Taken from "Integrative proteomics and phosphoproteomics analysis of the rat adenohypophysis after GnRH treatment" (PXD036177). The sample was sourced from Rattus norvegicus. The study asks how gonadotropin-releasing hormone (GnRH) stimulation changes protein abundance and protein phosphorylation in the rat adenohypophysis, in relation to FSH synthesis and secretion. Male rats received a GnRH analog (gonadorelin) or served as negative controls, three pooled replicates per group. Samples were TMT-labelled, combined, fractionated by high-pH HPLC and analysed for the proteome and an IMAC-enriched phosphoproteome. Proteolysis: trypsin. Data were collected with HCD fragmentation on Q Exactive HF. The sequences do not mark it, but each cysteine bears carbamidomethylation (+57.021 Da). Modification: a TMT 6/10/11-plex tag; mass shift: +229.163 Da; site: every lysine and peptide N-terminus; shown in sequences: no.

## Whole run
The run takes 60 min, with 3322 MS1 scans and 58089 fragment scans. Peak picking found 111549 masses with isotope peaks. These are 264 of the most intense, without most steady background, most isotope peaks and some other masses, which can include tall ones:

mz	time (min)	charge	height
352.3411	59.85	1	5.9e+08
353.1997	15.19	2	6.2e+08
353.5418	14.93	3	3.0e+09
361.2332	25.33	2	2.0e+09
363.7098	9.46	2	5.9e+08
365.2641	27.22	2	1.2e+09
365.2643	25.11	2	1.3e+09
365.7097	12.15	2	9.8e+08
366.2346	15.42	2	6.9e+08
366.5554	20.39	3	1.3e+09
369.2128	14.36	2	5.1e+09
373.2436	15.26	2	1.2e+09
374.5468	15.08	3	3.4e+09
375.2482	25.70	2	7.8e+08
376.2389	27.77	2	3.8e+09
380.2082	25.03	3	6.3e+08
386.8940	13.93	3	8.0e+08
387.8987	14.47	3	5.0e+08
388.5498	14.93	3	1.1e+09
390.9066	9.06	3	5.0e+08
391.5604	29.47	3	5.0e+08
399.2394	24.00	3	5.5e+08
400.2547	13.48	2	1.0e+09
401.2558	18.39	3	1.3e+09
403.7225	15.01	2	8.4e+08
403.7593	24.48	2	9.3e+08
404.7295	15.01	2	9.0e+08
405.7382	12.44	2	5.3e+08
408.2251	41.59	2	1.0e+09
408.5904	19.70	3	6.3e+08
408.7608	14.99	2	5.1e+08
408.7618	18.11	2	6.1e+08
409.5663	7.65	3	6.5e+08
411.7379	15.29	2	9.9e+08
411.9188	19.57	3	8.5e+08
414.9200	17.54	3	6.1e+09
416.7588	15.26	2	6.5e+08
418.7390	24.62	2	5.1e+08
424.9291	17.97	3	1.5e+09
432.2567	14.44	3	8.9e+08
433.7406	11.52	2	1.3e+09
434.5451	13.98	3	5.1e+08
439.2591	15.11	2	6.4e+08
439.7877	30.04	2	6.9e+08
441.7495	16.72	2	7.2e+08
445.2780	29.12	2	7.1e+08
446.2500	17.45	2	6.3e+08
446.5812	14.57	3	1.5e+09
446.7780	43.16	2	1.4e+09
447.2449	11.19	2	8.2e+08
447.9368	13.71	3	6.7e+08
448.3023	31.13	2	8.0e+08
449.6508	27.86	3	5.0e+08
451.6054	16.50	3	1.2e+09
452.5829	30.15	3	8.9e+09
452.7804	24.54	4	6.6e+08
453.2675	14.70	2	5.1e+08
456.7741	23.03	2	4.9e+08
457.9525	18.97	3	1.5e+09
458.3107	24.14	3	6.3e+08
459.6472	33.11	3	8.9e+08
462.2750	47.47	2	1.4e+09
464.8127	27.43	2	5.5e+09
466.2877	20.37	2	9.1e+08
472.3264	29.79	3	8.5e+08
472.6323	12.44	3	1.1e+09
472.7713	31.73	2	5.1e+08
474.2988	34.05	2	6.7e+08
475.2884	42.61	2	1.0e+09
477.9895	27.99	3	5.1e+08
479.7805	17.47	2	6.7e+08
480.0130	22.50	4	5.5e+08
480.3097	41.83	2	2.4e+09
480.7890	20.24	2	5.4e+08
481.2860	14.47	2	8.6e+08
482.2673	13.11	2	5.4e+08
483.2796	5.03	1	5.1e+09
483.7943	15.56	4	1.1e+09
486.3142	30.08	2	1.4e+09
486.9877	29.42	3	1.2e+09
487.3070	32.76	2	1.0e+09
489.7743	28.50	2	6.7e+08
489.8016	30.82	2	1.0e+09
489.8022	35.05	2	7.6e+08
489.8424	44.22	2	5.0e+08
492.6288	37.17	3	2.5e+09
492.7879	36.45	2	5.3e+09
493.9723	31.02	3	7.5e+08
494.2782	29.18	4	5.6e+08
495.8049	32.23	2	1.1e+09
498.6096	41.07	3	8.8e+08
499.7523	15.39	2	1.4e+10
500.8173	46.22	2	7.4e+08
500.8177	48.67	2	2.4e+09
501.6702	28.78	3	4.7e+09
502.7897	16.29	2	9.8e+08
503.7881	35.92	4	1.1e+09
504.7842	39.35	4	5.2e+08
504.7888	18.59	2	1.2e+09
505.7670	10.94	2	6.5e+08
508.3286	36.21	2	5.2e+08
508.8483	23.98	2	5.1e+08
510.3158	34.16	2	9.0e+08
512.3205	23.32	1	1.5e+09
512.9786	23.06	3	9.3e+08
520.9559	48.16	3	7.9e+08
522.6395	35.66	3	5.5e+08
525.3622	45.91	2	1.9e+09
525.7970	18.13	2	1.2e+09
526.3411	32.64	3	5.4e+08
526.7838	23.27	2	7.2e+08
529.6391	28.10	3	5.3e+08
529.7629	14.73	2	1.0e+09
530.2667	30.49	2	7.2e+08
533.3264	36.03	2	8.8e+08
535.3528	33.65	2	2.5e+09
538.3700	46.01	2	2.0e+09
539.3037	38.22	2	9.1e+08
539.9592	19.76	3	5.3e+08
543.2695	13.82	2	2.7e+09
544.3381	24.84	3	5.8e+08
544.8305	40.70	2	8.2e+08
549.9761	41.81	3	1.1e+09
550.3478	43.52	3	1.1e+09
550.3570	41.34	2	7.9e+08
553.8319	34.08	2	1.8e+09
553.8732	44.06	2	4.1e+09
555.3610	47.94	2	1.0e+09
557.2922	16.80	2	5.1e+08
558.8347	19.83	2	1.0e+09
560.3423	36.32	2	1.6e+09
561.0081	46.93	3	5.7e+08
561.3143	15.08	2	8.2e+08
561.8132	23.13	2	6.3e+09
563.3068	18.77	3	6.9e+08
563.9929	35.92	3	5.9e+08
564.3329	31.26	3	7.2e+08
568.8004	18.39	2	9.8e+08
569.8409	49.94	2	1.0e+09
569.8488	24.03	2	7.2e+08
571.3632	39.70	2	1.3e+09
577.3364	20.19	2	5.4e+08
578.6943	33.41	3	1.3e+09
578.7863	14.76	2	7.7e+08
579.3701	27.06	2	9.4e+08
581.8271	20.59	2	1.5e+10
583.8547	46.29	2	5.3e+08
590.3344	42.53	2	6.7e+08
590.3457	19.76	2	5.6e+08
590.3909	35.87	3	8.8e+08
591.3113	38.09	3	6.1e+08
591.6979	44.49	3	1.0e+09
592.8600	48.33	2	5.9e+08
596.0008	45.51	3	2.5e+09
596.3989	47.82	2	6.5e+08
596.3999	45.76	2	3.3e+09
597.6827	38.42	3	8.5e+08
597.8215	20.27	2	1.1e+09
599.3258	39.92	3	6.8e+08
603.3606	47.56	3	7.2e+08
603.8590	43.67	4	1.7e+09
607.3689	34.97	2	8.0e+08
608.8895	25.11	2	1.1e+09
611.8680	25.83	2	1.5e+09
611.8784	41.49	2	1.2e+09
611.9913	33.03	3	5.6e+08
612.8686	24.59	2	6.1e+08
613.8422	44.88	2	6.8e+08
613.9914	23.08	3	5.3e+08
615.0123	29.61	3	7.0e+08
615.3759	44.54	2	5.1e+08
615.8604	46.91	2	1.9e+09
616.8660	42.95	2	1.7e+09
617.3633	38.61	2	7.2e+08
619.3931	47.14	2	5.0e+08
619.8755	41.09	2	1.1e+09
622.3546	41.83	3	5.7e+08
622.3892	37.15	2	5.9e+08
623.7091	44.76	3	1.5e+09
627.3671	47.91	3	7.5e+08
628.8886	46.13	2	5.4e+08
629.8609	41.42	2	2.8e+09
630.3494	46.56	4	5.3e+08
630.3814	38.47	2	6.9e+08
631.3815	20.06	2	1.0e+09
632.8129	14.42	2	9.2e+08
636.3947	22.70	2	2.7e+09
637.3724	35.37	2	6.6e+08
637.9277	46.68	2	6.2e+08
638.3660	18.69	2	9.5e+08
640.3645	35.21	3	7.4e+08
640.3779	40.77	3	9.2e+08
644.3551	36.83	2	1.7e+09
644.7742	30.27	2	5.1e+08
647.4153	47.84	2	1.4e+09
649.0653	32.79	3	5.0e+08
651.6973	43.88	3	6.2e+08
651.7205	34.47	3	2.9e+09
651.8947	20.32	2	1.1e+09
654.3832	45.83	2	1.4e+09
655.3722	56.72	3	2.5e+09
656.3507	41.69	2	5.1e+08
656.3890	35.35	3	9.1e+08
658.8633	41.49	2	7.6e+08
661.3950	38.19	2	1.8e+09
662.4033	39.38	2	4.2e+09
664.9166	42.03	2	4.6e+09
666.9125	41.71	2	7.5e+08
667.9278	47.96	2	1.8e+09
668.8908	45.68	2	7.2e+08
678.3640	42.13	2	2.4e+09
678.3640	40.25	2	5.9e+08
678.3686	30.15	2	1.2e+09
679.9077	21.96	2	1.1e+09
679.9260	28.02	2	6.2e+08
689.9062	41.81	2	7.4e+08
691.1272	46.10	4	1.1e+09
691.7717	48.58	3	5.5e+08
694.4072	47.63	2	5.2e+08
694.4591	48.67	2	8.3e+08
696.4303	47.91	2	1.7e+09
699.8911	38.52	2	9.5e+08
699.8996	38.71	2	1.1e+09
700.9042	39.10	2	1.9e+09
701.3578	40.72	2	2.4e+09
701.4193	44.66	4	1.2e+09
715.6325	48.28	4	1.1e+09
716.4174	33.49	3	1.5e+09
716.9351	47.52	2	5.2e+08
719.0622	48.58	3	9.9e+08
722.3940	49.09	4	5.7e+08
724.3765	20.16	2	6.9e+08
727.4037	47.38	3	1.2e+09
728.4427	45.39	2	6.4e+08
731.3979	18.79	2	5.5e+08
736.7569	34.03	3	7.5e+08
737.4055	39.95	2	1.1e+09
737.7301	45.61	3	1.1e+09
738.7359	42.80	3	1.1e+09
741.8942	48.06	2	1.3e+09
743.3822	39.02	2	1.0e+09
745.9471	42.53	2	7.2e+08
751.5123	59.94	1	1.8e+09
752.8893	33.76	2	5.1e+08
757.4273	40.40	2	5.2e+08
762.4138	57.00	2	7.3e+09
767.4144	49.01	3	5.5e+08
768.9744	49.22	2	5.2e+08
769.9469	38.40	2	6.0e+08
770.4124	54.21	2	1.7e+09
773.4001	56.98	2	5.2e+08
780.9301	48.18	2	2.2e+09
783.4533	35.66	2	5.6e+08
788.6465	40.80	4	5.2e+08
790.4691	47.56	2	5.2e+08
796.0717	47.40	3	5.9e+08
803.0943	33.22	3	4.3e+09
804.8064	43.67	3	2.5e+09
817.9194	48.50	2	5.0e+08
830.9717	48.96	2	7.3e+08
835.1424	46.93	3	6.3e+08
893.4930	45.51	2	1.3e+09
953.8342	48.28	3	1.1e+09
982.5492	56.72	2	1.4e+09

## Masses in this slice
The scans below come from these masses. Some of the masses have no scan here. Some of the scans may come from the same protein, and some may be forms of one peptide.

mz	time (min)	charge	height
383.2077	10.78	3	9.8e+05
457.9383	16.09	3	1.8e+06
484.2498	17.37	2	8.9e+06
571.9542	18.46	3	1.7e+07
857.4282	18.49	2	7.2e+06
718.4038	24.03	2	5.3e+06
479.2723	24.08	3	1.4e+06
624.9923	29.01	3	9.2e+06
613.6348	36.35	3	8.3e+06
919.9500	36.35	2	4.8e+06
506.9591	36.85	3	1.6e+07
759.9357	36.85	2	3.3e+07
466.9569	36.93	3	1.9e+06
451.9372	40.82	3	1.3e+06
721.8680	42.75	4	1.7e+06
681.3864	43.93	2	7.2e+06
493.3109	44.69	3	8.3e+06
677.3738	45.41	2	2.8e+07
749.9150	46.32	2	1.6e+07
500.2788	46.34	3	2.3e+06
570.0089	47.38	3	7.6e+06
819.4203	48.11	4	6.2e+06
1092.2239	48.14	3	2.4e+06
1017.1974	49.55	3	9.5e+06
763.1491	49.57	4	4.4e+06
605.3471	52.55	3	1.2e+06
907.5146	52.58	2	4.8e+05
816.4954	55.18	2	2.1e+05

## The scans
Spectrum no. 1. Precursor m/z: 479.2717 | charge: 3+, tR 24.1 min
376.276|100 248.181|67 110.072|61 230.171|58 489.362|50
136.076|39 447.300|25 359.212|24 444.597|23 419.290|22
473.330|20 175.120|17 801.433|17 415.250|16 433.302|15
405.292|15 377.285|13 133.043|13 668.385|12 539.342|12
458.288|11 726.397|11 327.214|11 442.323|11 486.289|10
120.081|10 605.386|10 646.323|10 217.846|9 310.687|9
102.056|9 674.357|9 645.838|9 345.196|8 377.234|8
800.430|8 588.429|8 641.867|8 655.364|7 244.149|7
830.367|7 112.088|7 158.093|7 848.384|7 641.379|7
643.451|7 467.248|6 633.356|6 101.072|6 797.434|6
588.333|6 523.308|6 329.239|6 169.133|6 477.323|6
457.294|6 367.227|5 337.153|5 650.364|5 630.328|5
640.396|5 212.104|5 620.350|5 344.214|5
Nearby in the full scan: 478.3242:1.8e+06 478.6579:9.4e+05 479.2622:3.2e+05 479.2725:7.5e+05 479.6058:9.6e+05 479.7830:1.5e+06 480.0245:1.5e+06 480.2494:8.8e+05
Peak labels: 133.043 (imm C(cam)); 230.171 (cleaved tag); 376.276 (y1); 415.250 (b2); 458.288 (a3); 467.248 (y6-NH3²⁺); 486.289 (b3); 489.362 (y2); 588.429 (y3); 646.323 (b4); 830.367 (b6-H2O); 848.384 (b6)
Putative peptide: ANACN[+0.9840]SVIK
Conf.: high, 95%
Other contenders: nothing close
Source protein: Sarcoplasmic/endoplasmic reticulum calcium ATPase 2 (Atp2a2, P11507)

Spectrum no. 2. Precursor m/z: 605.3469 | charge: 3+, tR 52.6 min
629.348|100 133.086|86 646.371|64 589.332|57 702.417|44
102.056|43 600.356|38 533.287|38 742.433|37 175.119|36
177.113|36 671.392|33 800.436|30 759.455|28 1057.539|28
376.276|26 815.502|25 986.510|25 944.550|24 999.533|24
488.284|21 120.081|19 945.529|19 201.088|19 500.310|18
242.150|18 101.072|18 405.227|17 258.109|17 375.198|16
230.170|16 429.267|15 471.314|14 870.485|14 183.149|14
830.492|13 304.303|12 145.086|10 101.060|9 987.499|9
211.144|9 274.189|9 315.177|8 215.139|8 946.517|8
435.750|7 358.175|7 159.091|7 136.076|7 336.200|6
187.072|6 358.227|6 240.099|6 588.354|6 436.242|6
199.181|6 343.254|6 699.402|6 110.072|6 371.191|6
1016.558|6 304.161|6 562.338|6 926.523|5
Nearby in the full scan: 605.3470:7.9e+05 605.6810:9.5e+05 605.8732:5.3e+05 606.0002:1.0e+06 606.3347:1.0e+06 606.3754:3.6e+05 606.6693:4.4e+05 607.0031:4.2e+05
Peak labels: 101.072 (imm Q); 102.056 (imm E); 175.119 (y1); 230.170 (cleaved tag); 304.161 (y2); 358.175 (y3-NH3); 371.191 (int ELQ); 375.198 (y3); 429.267 (b2); 488.284 (y4); 500.310 (b3); 589.332 (y5); 629.348 (b4); 702.417 (y6); 742.433 (b5); 815.502 (y7); 870.485 (b6); 944.550 (y8); 999.533 (b7)
Putative peptide: AQAELQELLTIAER
Conf.: very high, 99%
Other contenders: nothing close
Source protein: [histone H3]-trimethyl-L-lysine(4) demethylase (Kdm5c, A0ABK0LYB6)

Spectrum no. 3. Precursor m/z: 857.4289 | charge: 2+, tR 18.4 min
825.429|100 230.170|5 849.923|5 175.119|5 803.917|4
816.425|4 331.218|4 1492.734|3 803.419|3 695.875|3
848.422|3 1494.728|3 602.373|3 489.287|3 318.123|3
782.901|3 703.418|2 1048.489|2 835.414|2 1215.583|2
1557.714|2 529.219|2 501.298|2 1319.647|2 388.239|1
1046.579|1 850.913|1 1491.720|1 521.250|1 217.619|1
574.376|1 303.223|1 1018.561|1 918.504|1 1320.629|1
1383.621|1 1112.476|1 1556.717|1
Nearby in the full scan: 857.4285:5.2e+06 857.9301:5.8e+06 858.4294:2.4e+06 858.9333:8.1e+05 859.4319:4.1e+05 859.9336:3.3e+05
Peak labels: 175.119 (y1); 230.170 (cleaved tag); 303.223 (a1); 318.123 (y2-NH3); 331.218 (b1); 388.239 (b2); 489.287 (b3); 521.250 (y4); 574.376 (a4); 602.373 (b4); 703.418 (b5); 825.429 (precursor-CH4SO²⁺); 848.422 (precursor-H2O²⁺); 918.504 (b7); 1046.579 (b8); 1048.489 (y9-CH4SO); 1112.476 (y9); 1383.621 (y12)
Putative peptide: TGTLTTNQM[+15.9949]SVCR
Conf.: very high, 99%
Other contenders: nothing close
Source protein: Sarcoplasmic/endoplasmic reticulum calcium ATPase 2 (Atp2a2, P11507) (or a close relative)

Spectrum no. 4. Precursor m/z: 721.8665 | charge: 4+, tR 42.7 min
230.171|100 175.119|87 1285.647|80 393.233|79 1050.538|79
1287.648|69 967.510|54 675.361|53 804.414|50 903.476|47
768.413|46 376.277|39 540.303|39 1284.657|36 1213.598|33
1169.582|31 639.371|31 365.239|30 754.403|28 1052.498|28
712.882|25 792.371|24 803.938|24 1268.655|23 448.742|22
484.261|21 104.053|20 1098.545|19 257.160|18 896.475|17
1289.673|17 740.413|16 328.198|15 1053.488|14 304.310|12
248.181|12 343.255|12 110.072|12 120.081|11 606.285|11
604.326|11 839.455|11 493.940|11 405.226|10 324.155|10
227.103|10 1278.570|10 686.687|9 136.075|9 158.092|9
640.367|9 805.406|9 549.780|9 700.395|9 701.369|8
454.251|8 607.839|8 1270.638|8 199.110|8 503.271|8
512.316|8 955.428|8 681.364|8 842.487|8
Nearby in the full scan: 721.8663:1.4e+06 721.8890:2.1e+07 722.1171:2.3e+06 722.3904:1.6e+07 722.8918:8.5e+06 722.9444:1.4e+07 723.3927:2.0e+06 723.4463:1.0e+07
Peak labels: 110.072 (imm H); 120.081 (imm F); 136.075 (imm Y); 158.092 (y1-NH3); 175.119 (y1); 230.171 (cleaved tag); 405.226 (b7³⁺); 454.251 (b8³⁺); 503.271 (b9³⁺); 606.285 (y5); 754.403 (b9²⁺); 792.371 (y6); 803.938 (b10²⁺); 955.428 (y7); 1278.570 (y10)
Putative peptide: THTGDKDFFVPEPYWESQSR
Conf.: high, 90%
Other contenders: nothing close
Source protein: Zinc finger protein 307 (Zkscan3, Q5FVP7)

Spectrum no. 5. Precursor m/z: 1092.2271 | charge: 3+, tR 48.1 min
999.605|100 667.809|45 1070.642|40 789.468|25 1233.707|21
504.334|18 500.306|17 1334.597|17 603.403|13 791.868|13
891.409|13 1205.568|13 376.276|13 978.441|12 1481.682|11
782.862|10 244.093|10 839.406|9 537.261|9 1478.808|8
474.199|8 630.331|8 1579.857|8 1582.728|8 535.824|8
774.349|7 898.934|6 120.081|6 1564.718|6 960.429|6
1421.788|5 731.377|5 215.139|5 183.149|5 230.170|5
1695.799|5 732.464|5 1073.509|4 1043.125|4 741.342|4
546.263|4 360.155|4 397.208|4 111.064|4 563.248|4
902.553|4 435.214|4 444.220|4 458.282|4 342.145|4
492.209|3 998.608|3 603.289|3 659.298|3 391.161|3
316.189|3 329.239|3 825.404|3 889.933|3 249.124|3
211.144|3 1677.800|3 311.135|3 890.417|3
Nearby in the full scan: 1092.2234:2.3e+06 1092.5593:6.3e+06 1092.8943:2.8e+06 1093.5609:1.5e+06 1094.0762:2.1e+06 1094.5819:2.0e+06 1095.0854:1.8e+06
Peak labels: 120.081 (imm F); 183.149 (int PI-CO); 211.144 (int PI); 215.139 (int TI); 230.170 (cleaved tag); 244.093 (int NE); 249.124 (int FT); 316.189 (int TIT); 329.239 (b1); 376.276 (y1); 391.161 (int NEF); 397.208 (int PIGE); 458.282 (b2); 492.209 (int NEFT); 500.306 (y7²⁺); 504.334 (y2); 535.824 (y8²⁺); 603.403 (y3); 630.331 (b4); 731.377 (b5); 789.468 (y5); 891.409 (b6); 902.553 (y6); 960.429 (b7-H2O); 978.441 (b7); 999.605 (y7); 1070.642 (y8); 1073.509 (b8-H2O); 1205.568 (b9); 1233.707 (y9); 1421.788 (y11); 1478.808 (y12); 1481.682 (b11); 1564.718 (b12-H2O); 1579.857 (y13); 1582.728 (b12); 1677.800 (b13-H2O); 1695.799 (b13)
Putative peptide: VEGDTCSLNEFTITGSTYAPIGEVQK
Conf.: very high, 99%
Other contenders: nothing close
Source protein: Sarcoplasmic/endoplasmic reticulum calcium ATPase 2 (Atp2a2, P11507)

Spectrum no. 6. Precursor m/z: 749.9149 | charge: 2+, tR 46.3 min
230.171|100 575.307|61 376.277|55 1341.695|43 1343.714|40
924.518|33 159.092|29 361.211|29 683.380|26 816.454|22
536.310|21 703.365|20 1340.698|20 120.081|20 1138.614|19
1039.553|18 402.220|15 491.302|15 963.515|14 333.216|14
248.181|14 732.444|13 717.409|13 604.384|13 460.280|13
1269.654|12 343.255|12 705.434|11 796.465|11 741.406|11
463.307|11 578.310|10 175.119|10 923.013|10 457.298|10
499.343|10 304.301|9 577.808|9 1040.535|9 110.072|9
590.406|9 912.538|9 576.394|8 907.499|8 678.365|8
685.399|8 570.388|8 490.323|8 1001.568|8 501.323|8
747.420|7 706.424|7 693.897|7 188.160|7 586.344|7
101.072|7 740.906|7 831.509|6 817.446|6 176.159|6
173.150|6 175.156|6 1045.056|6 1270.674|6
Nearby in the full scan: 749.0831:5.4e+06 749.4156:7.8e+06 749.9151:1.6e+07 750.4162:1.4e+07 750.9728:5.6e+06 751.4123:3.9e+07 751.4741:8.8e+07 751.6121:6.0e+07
Peak labels: 101.072 (imm Q); 120.081 (imm F); 230.171 (cleaved tag); 333.216 (a1); 361.211 (b1); 376.277 (y1); 460.280 (b2); 536.310 (y2); 575.307 (b3); 683.380 (y3); 703.365 (b4); 740.906 (precursor-H2O²⁺); 741.406 (precursor-NH3²⁺); 796.465 (y4); 816.454 (b5); 907.499 (y5-NH3); 924.518 (y5); 963.515 (b6); 1039.553 (y6); 1138.614 (y7)
Putative peptide: MVDQLFCK
Conf.: very high, 99%
Other contenders: nothing close
Source protein: General transcription factor II-I (Gtf2i, Q5U2Y1)

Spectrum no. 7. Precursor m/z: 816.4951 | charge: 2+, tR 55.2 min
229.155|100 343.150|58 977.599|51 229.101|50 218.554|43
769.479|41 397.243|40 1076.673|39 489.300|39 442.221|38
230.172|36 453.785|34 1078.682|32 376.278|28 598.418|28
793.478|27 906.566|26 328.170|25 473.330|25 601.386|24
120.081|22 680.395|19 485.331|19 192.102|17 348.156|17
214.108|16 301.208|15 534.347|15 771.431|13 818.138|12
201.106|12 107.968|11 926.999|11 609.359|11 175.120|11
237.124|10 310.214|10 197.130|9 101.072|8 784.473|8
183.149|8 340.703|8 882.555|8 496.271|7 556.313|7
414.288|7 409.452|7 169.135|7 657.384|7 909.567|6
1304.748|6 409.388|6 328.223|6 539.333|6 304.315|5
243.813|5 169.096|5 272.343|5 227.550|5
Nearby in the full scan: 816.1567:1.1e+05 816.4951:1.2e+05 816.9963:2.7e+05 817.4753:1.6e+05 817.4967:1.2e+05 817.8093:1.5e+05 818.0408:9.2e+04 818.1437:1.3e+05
Peak labels: 229.155 (y2); 230.172 (cleaved tag); 310.214 (y3-H2O); 328.170 (int VPM); 328.223 (y3); 453.785 (b6²⁺); 489.300 (b7²⁺); 496.271 (b2); 556.313 (y5); 609.359 (b3); 680.395 (b4); 793.478 (b5); 906.566 (b6); 977.599 (b7); 1076.673 (b8); 1304.748 (b10)
Putative peptide: EHLALLAVPMVPL
Conf.: very high, 99%
Other contenders: nothing close
Source protein: Acetyl-coenzyme A transporter 1 (Slc33a1, Q6AYY8)

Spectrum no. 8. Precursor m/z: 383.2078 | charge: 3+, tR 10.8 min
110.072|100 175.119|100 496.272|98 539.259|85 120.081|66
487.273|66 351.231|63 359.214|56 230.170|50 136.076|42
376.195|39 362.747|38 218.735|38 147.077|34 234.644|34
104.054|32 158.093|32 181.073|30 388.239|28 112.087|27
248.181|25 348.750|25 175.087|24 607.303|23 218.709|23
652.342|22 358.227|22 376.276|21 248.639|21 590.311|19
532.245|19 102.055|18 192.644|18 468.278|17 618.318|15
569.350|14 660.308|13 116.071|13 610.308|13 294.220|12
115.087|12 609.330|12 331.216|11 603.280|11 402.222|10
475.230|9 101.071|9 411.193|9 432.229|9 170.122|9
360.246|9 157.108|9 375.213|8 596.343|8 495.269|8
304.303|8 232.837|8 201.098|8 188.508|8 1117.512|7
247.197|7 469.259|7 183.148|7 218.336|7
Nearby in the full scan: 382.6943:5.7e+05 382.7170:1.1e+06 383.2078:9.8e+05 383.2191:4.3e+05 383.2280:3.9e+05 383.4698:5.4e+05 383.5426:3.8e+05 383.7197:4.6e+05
Peak labels: 102.055 (imm E); 110.072 (imm H); 112.087 (imm R-NH3); 136.076 (imm Y); 157.108 (y1-H2O); 158.093 (y1-NH3); 175.119 (y1); 230.170 (cleaved tag); 248.639 (b2²⁺); 331.216 (a1); 359.214 (b1); 376.195 (y3); 468.278 (a2); 496.272 (b2); 539.259 (y4); 652.342 (y5)
Putative peptide: EHLYNSR
Conf.: moderate, 70%
Other contenders: nothing close
Source protein: CASP8 and FADD-like apoptosis regulator (Cflar, F7FBZ4), if the peptide is right

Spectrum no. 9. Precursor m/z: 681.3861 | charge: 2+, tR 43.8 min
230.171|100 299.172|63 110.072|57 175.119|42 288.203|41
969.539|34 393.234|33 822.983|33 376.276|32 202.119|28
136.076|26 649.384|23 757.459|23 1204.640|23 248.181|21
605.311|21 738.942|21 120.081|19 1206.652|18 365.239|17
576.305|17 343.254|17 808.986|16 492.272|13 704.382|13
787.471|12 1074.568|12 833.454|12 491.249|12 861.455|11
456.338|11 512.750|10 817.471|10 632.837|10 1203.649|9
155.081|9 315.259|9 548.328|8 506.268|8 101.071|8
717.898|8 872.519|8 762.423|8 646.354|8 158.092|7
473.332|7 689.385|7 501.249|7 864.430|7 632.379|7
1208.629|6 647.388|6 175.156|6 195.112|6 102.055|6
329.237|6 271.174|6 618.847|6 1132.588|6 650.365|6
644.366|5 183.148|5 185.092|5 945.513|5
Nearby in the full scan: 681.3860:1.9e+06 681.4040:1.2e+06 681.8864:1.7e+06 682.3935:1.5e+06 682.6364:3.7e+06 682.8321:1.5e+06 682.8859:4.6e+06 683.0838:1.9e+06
Peak labels: 101.071 (imm Q); 102.055 (imm E); 136.076 (imm Y); 158.092 (y1-NH3); 175.119 (y1); 230.171 (cleaved tag); 271.174 (y2-NH3); 288.203 (y2); 365.239 (a1); 393.234 (b1); 605.311 (b3); 704.382 (b4); 757.459 (y6); 817.471 (b5); 969.539 (y8); 1074.568 (b7)
Putative peptide: YPDVIQELR
Conf.: very high, 99%
Other contenders: nothing close
Source protein: Metal transporter CNNM4 (Cnnm4, P0C588)

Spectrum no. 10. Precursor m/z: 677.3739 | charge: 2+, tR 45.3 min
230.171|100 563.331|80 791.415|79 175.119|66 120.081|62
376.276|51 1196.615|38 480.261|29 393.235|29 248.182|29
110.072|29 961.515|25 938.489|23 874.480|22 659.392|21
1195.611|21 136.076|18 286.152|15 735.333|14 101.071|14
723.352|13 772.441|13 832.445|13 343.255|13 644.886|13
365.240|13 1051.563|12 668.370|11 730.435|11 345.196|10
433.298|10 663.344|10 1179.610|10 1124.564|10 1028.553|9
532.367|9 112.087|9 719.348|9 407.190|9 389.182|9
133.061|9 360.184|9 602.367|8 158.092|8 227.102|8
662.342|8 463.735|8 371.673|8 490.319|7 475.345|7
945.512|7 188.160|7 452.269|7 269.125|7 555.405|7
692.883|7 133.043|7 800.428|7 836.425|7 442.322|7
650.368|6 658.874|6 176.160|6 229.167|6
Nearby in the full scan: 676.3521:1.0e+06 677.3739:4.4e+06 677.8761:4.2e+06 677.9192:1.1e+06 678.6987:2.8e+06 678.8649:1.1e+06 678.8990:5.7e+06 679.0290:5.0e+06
Peak labels: 101.071 (imm Q); 112.087 (imm R-NH3); 120.081 (imm F); 136.076 (imm Y); 158.092 (y1-NH3); 175.119 (y1); 230.171 (cleaved tag); 286.152 (y2-NH3); 365.240 (a1); 393.235 (b1); 452.269 (a2); 480.261 (b2); 563.331 (y4); 668.370 (precursor-H2O²⁺); 791.415 (b5); 874.480 (y7); 938.489 (b6); 961.515 (y8); 1051.563 (b7); 1179.610 (b8)
Putative peptide: YSPVDFLQR
Conf.: very high, 99%
Other contenders: nothing close
Source protein: Elongation factor-like GTPase 1 (Efl1, A6JCK4)

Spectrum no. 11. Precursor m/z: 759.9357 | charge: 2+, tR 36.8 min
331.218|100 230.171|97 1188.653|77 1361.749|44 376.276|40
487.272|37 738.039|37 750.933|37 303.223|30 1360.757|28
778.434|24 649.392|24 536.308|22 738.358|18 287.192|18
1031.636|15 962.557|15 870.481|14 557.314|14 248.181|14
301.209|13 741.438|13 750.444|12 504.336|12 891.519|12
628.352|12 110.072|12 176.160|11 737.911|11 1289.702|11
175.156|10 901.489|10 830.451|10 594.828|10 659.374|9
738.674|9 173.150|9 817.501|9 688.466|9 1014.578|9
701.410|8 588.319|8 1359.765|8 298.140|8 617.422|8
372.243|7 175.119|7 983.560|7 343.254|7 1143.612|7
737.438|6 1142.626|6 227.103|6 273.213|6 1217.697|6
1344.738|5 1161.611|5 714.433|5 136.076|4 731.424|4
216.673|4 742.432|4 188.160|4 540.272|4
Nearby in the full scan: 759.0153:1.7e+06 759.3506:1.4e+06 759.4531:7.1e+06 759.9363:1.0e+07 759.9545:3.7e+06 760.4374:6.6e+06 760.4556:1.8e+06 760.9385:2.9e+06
Peak labels: 227.103 (int PE); 230.171 (cleaved tag); 298.140 (int PEA); 303.223 (a1); 331.218 (b1); 376.276 (y1); 536.308 (y2); 557.314 (b3); 594.828 (y8²⁺); 628.352 (b4); 649.392 (y3); 741.438 (b5); 750.933 (precursor-H2O²⁺); 778.434 (y4); 870.481 (b6); 891.519 (y5); 962.557 (y6); 983.560 (b7); 1188.653 (y8)
Putative peptide: TPEAIELCK
Conf.: very high, 99%
Other contenders: nothing close
Source protein: Acetyl-coenzyme A transporter 1 (Slc33a1, Q6AYY8)

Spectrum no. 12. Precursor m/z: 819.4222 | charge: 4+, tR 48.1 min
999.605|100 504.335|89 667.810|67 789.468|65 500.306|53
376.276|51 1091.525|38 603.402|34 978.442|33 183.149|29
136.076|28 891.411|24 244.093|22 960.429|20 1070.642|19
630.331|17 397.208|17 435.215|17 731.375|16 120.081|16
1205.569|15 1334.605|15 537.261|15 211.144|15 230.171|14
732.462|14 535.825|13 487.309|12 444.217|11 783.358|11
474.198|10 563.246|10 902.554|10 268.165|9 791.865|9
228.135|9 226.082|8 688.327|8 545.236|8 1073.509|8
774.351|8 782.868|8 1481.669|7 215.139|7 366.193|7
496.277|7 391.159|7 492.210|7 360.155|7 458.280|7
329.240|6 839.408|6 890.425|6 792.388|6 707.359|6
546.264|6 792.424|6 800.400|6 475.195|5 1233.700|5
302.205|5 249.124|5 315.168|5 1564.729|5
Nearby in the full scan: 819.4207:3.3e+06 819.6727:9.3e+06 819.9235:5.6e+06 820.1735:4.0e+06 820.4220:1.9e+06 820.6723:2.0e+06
The same neutral mass as scan 5, in a different charge state and at about the same time. The peaks in common include that scan's y3, y5, y6, y7, y7²⁺, y8, y8²⁺ and y9.
Peak labels: 120.081 (imm F); 136.076 (imm Y); 183.149 (int PI-CO); 211.144 (int PI); 215.139 (int TI); 226.082 (int NE-H2O); 228.135 (int LN); 230.171 (cleaved tag); 244.093 (int NE); 249.124 (int FT); 268.165 (int PIG); 302.205 (y3²⁺); 315.168 (int SLN); 329.240 (b1); 376.276 (y1); 391.159 (int NEF); 397.208 (int PIGE); 458.280 (b2); 475.195 (int CSLN); 487.309 (a3); 492.210 (int NEFT); 496.277 (int PIGEV); 500.306 (y7²⁺); 504.335 (y2); 535.825 (y8²⁺); 603.402 (y3); 630.331 (b4); 731.375 (b5); 789.468 (y5); 891.411 (b6); 902.554 (y6); 960.429 (b7-H2O); 978.442 (b7); 999.605 (y7); 1070.642 (y8); 1073.509 (b8-H2O); 1091.525 (b8); 1205.569 (b9); 1233.700 (y9); 1334.605 (b10); 1481.669 (b11); 1564.729 (b12-H2O)
Putative peptide: VEGDTCSLNEFTITGSTYAPIGEVQK
Conf.: very high, 99%
Other contenders: nothing close
Source protein: Sarcoplasmic/endoplasmic reticulum calcium ATPase 2 (Atp2a2, P11507)

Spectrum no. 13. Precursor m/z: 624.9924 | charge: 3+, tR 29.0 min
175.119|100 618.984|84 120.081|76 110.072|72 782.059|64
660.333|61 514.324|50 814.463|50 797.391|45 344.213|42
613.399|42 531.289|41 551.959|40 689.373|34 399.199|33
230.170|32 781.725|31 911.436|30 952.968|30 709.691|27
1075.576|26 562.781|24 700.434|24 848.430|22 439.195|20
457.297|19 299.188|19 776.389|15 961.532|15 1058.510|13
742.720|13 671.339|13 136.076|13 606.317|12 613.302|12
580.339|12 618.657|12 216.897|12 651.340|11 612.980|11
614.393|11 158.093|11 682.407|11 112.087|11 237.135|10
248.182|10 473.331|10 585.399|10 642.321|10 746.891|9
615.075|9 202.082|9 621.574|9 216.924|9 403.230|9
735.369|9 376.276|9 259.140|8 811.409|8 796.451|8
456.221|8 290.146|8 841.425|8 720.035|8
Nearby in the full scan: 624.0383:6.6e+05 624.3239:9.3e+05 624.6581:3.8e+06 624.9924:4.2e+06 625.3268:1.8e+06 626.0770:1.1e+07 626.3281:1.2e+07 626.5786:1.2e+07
Peak labels: no assignments
Putative peptide: no reliable match
Some peaks fit a peptide that may have been co-isolated: NIGVSNFNHEQLDR (3+, m/z 624.66): 175.119 (y1); 290.146 (y2); 403.230 (y3); 457.297 (b2); 531.289 (y4); 660.333 (y5); 797.391 (y6); 814.463 (b6); 911.436 (y7); 961.532 (b7); 1075.576 (b8)

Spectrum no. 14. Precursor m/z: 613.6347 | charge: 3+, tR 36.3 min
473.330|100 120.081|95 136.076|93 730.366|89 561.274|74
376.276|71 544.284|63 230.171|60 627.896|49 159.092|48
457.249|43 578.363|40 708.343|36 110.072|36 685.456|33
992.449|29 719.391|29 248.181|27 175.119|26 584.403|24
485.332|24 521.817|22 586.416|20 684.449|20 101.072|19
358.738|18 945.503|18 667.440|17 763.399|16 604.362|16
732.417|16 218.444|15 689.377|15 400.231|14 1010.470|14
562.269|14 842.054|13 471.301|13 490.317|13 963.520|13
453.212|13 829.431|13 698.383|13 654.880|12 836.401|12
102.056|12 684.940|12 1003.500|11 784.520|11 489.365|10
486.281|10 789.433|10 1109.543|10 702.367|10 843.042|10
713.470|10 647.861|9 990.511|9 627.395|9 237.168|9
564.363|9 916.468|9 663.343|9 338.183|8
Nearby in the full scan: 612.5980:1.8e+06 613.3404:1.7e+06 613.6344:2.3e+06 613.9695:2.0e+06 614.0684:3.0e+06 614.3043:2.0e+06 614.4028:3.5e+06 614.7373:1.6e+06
Peak labels: 101.072 (imm Q); 102.056 (imm E); 120.081 (imm F); 159.092 (imm W); 175.119 (y1); 230.171 (cleaved tag); 400.231 (y4); 457.249 (y5); 544.284 (y6); 561.274 (b3); 708.343 (b4); 730.366 (y7); 829.431 (y8); 836.401 (b5); 916.468 (y9); 992.449 (b7-H2O); 1003.500 (y10); 1010.470 (b7); 1109.543 (b8)
Putative peptide: SEDFQSSVWSGPAGR
Conf.: very high, 99%
Other contenders: nothing close
Source protein: Elongation factor-like GTPase 1 (Efl1, A6JCK4)

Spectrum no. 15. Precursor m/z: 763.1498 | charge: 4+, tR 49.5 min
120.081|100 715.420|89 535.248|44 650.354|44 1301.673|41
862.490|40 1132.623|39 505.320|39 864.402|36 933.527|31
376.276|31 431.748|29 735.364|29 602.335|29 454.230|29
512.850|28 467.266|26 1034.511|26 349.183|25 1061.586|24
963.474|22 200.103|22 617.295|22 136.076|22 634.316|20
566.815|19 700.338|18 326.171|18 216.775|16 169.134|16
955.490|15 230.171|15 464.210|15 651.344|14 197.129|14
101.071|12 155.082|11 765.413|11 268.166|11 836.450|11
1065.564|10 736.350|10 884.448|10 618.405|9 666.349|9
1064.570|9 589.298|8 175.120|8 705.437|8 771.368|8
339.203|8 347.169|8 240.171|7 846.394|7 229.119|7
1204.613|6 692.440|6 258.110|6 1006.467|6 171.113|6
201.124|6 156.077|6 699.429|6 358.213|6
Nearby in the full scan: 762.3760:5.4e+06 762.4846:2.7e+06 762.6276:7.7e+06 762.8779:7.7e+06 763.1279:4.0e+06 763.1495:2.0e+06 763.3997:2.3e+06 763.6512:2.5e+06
Peak labels: 101.071 (imm Q); 120.081 (imm F); 136.076 (imm Y); 155.082 (int PG); 169.134 (int PV-CO); 171.113 (int GI); 175.120 (y1); 197.129 (int PV); 200.103 (int AQ); 201.124 (int TV); 229.119 (int VE); 230.171 (cleaved tag); 258.110 (int EQ); 268.166 (int APV); 326.171 (int PVE); 339.203 (int PGIA); 347.169 (int FAQ); 349.183 (y3); 454.230 (int PVEQ); 464.210 (y4); 535.248 (y5); 602.335 (b4); 617.295 (y6-NH3); 634.316 (y6); 651.344 (y13²⁺); 715.420 (b5); 735.364 (y7); 846.394 (y8-H2O); 862.490 (b6); 864.402 (y8); 933.527 (b7); 963.474 (y9); 1034.511 (y10); 1061.586 (b8); 1132.623 (b9); 1204.613 (y12); 1301.673 (y13)
Putative peptide: VSGELFAQAPVEQYPGIAVETVADSSR
Conf.: very high, 99%
Other contenders: nothing close
Source protein: Adaptin ear-binding coat-associated protein 1 (Necap1, P69682)

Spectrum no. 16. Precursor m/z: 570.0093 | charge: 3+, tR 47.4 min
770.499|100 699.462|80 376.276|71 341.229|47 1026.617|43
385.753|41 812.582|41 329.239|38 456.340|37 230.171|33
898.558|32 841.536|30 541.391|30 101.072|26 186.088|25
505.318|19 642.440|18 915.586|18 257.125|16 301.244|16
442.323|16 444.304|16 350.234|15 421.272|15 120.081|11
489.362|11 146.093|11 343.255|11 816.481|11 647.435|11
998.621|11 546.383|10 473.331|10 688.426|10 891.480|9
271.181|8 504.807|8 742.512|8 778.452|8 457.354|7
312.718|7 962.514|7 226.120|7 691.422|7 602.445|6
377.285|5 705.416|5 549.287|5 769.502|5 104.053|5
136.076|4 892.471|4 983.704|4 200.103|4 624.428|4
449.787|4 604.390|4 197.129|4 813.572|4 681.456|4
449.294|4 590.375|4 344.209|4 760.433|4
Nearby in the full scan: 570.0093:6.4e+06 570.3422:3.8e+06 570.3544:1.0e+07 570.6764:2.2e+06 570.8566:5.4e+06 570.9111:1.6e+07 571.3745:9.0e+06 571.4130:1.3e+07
Peak labels: 120.081 (imm F); 230.171 (cleaved tag); 343.255 (b1); 376.276 (y1); 489.362 (y2); 546.383 (y3); 647.435 (y4); 705.416 (b5); 891.480 (b7); 962.514 (b8)
Putative peptide: IGFSAADAVTGLK
Conf.: high, 90%
Other contenders: nothing close
Source protein: Acetyl-coenzyme A transporter 1 (Slc33a1, Q6AYY8)
Further peaks fit a co-eluting peptide: TLPFQLSSVEK (3+, m/z 569.67): 444.304 (b2); 505.318 (y2); 604.390 (y3); 688.426 (b4); 691.422 (y4); 778.452 (y5); 816.481 (b5)

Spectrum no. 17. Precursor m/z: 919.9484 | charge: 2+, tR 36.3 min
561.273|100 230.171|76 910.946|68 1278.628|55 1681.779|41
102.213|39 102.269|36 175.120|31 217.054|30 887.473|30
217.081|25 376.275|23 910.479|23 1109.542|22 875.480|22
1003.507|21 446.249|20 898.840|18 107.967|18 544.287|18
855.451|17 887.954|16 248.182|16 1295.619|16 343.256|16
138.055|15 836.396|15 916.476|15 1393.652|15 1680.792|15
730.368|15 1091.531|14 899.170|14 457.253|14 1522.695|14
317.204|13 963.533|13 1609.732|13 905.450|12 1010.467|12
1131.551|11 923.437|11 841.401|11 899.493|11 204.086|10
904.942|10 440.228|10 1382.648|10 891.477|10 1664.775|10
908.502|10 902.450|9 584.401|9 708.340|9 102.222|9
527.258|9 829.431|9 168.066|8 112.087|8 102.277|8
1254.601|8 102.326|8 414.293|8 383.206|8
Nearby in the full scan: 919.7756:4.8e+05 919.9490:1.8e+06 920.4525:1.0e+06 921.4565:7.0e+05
The same neutral mass as scan 14, in a different charge state and at about the same time. The peaks in common include scan 14's b8, y1, y5, y6, y7, y8, y9 and y10.
Peak labels: 112.087 (imm R-NH3); 175.120 (y1); 230.171 (cleaved tag); 317.204 (b1); 383.206 (y4-NH3); 440.228 (y5-NH3); 446.249 (b2); 457.253 (y5); 527.258 (y6-NH3); 544.287 (y6); 561.273 (b3); 708.340 (b4); 730.368 (y7); 829.431 (y8); 836.396 (b5); 910.946 (precursor-H2O²⁺); 916.476 (y9); 923.437 (b6); 1003.507 (y10); 1010.467 (b7); 1091.531 (b8-H2O); 1109.542 (b8); 1131.551 (y11); 1278.628 (y12); 1295.619 (b9); 1382.648 (b10); 1393.652 (y13); 1522.695 (y14); 1664.775 (b14)
Putative peptide: SEDFQSSVWSGPAGR
Conf.: very high, 99%
Other contenders: nothing close
Source protein: Elongation factor-like GTPase 1 (Efl1, A6JCK4)

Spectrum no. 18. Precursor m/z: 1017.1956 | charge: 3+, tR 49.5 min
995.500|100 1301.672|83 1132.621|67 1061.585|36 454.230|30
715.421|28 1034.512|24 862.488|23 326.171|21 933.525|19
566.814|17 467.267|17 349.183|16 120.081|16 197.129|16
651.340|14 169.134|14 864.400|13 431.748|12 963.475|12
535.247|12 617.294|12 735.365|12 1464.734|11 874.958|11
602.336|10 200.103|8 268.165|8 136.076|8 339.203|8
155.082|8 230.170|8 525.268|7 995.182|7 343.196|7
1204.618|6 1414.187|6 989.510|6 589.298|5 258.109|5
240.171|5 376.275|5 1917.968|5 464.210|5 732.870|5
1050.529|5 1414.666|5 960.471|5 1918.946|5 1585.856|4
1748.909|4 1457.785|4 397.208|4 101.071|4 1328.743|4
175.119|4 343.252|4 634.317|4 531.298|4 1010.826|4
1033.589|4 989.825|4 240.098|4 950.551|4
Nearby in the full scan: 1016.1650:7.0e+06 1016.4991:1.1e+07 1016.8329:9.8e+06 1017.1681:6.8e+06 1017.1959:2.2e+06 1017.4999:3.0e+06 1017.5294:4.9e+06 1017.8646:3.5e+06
The same neutral mass as scan 15, at another charge and at about the same time. The peaks in common include scan 15's y6, y7, y8, y9, y10, y12, y13 and y13²⁺.
Peak labels: 101.071 (imm Q); 120.081 (imm F); 136.076 (imm Y); 155.082 (int PG); 169.134 (int PV-CO); 175.119 (y1); 197.129 (int PV); 200.103 (int AQ); 230.170 (cleaved tag); 240.098 (int EQ-H2O); 258.109 (int EQ); 268.165 (int APV); 326.171 (int PVE); 339.203 (int PGIA); 349.183 (y3); 397.208 (int APVE); 454.230 (int PVEQ); 464.210 (y4); 535.247 (y5); 602.336 (b4); 617.294 (y6-NH3); 634.317 (y6); 651.340 (y13²⁺); 715.421 (b5); 732.870 (y14²⁺); 735.365 (y7); 862.488 (b6); 864.400 (y8); 933.525 (b7); 963.475 (y9); 1033.589 (a8); 1034.512 (y10); 1061.585 (b8); 1132.621 (b9); 1204.618 (y12); 1301.672 (y13); 1328.743 (b11); 1457.785 (b12); 1464.734 (y14); 1585.856 (b13); 1748.909 (b14); 1917.968 (y18)
Putative peptide: VSGELFAQAPVEQYPGIAVETVADSSR
Conf.: very high, 99%
Other contenders: nothing close
Source protein: Adaptin ear-binding coat-associated protein 1 (Necap1, P69682)

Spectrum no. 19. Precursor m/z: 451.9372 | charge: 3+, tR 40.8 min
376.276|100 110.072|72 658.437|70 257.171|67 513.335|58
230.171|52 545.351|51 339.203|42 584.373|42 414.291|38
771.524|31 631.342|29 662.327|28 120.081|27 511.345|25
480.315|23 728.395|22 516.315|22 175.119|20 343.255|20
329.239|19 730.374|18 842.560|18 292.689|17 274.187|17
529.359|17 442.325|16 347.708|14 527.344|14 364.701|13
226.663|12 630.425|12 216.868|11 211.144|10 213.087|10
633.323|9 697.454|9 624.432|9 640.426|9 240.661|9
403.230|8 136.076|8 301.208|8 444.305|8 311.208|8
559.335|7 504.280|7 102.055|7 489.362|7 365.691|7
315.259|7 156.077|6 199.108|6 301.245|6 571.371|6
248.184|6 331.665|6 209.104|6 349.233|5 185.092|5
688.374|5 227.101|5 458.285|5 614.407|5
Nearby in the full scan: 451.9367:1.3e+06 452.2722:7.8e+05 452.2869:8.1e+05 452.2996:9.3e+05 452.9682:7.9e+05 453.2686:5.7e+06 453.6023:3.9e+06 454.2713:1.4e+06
Peak labels: 102.055 (imm E); 175.119 (y1); 230.171 (cleaved tag); 301.208 (b1); 365.691 (y6²⁺); 414.291 (b2); 504.280 (y4); 511.345 (b3); 624.432 (b4); 633.323 (y5); 730.374 (y6)
Putative peptide: AIPLPEEVTR
Conf.: high, 90%
Other contenders: nothing close
Source protein: Elongation factor-like GTPase 1 (Efl1, A6JCK4)
Further peaks fit a co-eluting peptide: LTTLLAHK (3+, m/z 452.30): 376.276 (y1); 444.305 (b2); 513.335 (y2); 545.351 (b3); 584.373 (y3); 658.437 (b4); 697.454 (y4); 771.524 (b5); 842.560 (b6)

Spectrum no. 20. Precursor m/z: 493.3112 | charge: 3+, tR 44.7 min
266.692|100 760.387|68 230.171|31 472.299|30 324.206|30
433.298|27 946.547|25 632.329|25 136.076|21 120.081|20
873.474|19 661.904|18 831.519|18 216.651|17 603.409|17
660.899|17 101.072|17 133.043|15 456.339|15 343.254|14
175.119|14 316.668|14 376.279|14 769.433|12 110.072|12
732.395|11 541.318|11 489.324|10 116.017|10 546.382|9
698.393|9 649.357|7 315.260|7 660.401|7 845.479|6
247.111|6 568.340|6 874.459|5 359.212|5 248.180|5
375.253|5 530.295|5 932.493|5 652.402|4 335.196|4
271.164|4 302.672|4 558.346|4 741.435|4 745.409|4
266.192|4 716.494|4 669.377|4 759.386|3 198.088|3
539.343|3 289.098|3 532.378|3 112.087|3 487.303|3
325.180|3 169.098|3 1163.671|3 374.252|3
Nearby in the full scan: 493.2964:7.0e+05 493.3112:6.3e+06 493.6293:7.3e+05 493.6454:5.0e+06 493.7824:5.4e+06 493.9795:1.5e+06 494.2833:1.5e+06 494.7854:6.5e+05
Peak labels: 112.087 (imm R-NH3); 120.081 (imm F); 175.119 (y1); 230.171 (cleaved tag); 266.692 (y2²⁺); 315.260 (a1); 324.206 (y3²⁺); 343.254 (b1); 456.339 (b2); 487.303 (precursor-H2O³⁺); 532.378 (y2); 568.340 (y7²⁺); 603.409 (b3); 652.402 (b7²⁺); 716.494 (b4); 745.409 (y4-NH3); 831.519 (b5); 946.547 (b6)
Putative peptide: ILFLDDKR
Conf.: very high, 99%
Other contenders: nothing close
Source protein: Histone-lysine N-methyltransferase SETDB1 (Setdb1, D4A081)

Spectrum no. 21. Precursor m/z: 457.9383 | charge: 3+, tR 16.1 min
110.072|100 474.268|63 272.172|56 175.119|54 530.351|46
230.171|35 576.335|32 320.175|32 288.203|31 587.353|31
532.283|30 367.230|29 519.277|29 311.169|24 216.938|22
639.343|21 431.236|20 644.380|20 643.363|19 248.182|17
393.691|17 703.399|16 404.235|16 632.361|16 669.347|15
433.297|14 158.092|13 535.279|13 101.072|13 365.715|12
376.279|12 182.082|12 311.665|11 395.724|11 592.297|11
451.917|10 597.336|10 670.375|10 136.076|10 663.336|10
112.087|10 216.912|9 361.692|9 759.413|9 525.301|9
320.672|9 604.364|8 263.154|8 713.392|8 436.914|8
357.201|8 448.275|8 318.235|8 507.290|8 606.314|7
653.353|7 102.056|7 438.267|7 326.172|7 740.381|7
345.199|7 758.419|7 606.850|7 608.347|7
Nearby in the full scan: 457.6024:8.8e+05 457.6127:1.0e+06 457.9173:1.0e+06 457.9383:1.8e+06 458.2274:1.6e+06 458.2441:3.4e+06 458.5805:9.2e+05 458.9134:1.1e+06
Peak labels: 101.072 (imm Q); 110.072 (imm H); 230.171 (cleaved tag); 357.201 (b4²⁺); 376.279 (y1); 433.297 (y2); 448.275 (b2); 530.351 (y3); 576.335 (b3); 713.392 (b4)
Putative peptide: AFQHQPGK selected as M+1
Conf.: moderate, 80%
Other contenders: nothing close
Source protein: histone acetyltransferase (Kat6b, A0A8I6GLZ3), if the peptide is right

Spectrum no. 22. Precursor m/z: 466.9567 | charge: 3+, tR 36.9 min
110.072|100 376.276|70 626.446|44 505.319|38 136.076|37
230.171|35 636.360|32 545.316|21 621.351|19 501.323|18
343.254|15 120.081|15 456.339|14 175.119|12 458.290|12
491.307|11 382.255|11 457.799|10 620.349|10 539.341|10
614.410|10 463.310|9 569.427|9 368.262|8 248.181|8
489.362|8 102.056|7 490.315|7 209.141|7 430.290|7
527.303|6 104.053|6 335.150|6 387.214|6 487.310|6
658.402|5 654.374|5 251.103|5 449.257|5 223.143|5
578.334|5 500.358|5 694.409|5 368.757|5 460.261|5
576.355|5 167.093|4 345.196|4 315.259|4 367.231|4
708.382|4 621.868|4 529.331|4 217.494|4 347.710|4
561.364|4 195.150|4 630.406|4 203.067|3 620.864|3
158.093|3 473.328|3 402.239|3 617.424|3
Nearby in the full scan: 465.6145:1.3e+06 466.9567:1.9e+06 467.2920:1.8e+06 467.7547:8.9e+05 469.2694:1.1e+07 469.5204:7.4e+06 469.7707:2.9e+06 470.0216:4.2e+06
Peak labels: 102.056 (imm E); 104.053 (imm M); 110.072 (imm H); 230.171 (cleaved tag); 315.259 (a1); 343.254 (b1); 376.276 (y1); 382.255 (b5²⁺); 387.214 (y4²⁺); 456.339 (b2); 487.310 (y2-H2O); 505.319 (y2); 569.427 (b3); 626.446 (b4); 636.360 (y3)
Putative peptide: LILGHMEK
Conf.: very high, 99%
Other contenders: nothing close
Source protein: histone acetyltransferase (Kat6b, A0A8I6GLZ3)

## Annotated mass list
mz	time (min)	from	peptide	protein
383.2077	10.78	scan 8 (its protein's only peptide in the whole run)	EHLYNSR (uncertain)	Cflar, if the peptide is right (rests on one peptide)
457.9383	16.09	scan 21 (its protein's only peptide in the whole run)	AFQHQPGK selected as M+1 (uncertain)	Kat6b, if the peptide is right (rests on one peptide)
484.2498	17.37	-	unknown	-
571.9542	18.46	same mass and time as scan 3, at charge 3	TGTLTTNQM[+15.9949]SVCR	Atp2a2 (or a close relative)
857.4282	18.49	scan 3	TGTLTTNQM[+15.9949]SVCR	Atp2a2 (or a close relative)
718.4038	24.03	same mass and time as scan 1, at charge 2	ANACN[+0.9840]SVIK	Atp2a2
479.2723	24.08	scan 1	ANACN[+0.9840]SVIK	Atp2a2
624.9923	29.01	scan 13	unknown	-
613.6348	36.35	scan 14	SEDFQSSVWSGPAGR	Efl1
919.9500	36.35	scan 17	SEDFQSSVWSGPAGR	Efl1
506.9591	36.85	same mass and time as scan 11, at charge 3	TPEAIELCK	Slc33a1
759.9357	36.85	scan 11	TPEAIELCK	Slc33a1
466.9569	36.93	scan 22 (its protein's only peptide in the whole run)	LILGHMEK	Kat6b (rests on one peptide)
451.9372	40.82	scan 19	AIPLPEEVTR	Efl1
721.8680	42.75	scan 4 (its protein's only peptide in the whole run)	THTGDKDFFVPEPYWESQSR	Zkscan3 (rests on one peptide)
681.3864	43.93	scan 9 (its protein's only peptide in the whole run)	YPDVIQELR	Cnnm4 (rests on one peptide)
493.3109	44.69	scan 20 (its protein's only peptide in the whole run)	ILFLDDKR	Setdb1 (rests on one peptide)
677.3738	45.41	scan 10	YSPVDFLQR	Efl1
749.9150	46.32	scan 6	MVDQLFCK	Gtf2i
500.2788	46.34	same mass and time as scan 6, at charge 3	MVDQLFCK	Gtf2i
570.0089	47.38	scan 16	IGFSAADAVTGLK	Slc33a1
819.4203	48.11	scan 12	VEGDTCSLNEFTITGSTYAPIGEVQK	Atp2a2
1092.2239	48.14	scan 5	VEGDTCSLNEFTITGSTYAPIGEVQK	Atp2a2
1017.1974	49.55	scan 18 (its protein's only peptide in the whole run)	VSGELFAQAPVEQYPGIAVETVADSSR	Necap1 (rests on one peptide)
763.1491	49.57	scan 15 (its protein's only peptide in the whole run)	VSGELFAQAPVEQYPGIAVETVADSSR	Necap1 (rests on one peptide)
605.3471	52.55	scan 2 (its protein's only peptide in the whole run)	AQAELQELLTIAER	Kdm5c (rests on one peptide)
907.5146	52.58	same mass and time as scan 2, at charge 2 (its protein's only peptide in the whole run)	AQAELQELLTIAER	Kdm5c (rests on one peptide)
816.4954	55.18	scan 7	EHLALLAVPMVPL	Slc33a1

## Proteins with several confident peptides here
- Scans 1, 3, 5 and 12: 3 peptides of Sarcoplasmic/endoplasmic reticulum calcium ATPase 2 (Atp2a2, P11507). These scans cover residues 353-365, 372-397 and 468-476 of its 1043 residues. 1 of the peptides could also come from a close relative.
- Scans 7, 11 and 16: 3 peptides of Acetyl-coenzyme A transporter 1 (Slc33a1, Q6AYY8). These scans cover residues 323-335, 344-356 and 490-498 of its 550 residues.
- Scans 10, 14, 17 and 19: 3 peptides of Elongation factor-like GTPase 1 (Efl1, A6JCK4). These scans cover residues 529-537, 755-764 and 840-854 of its 1127 residues.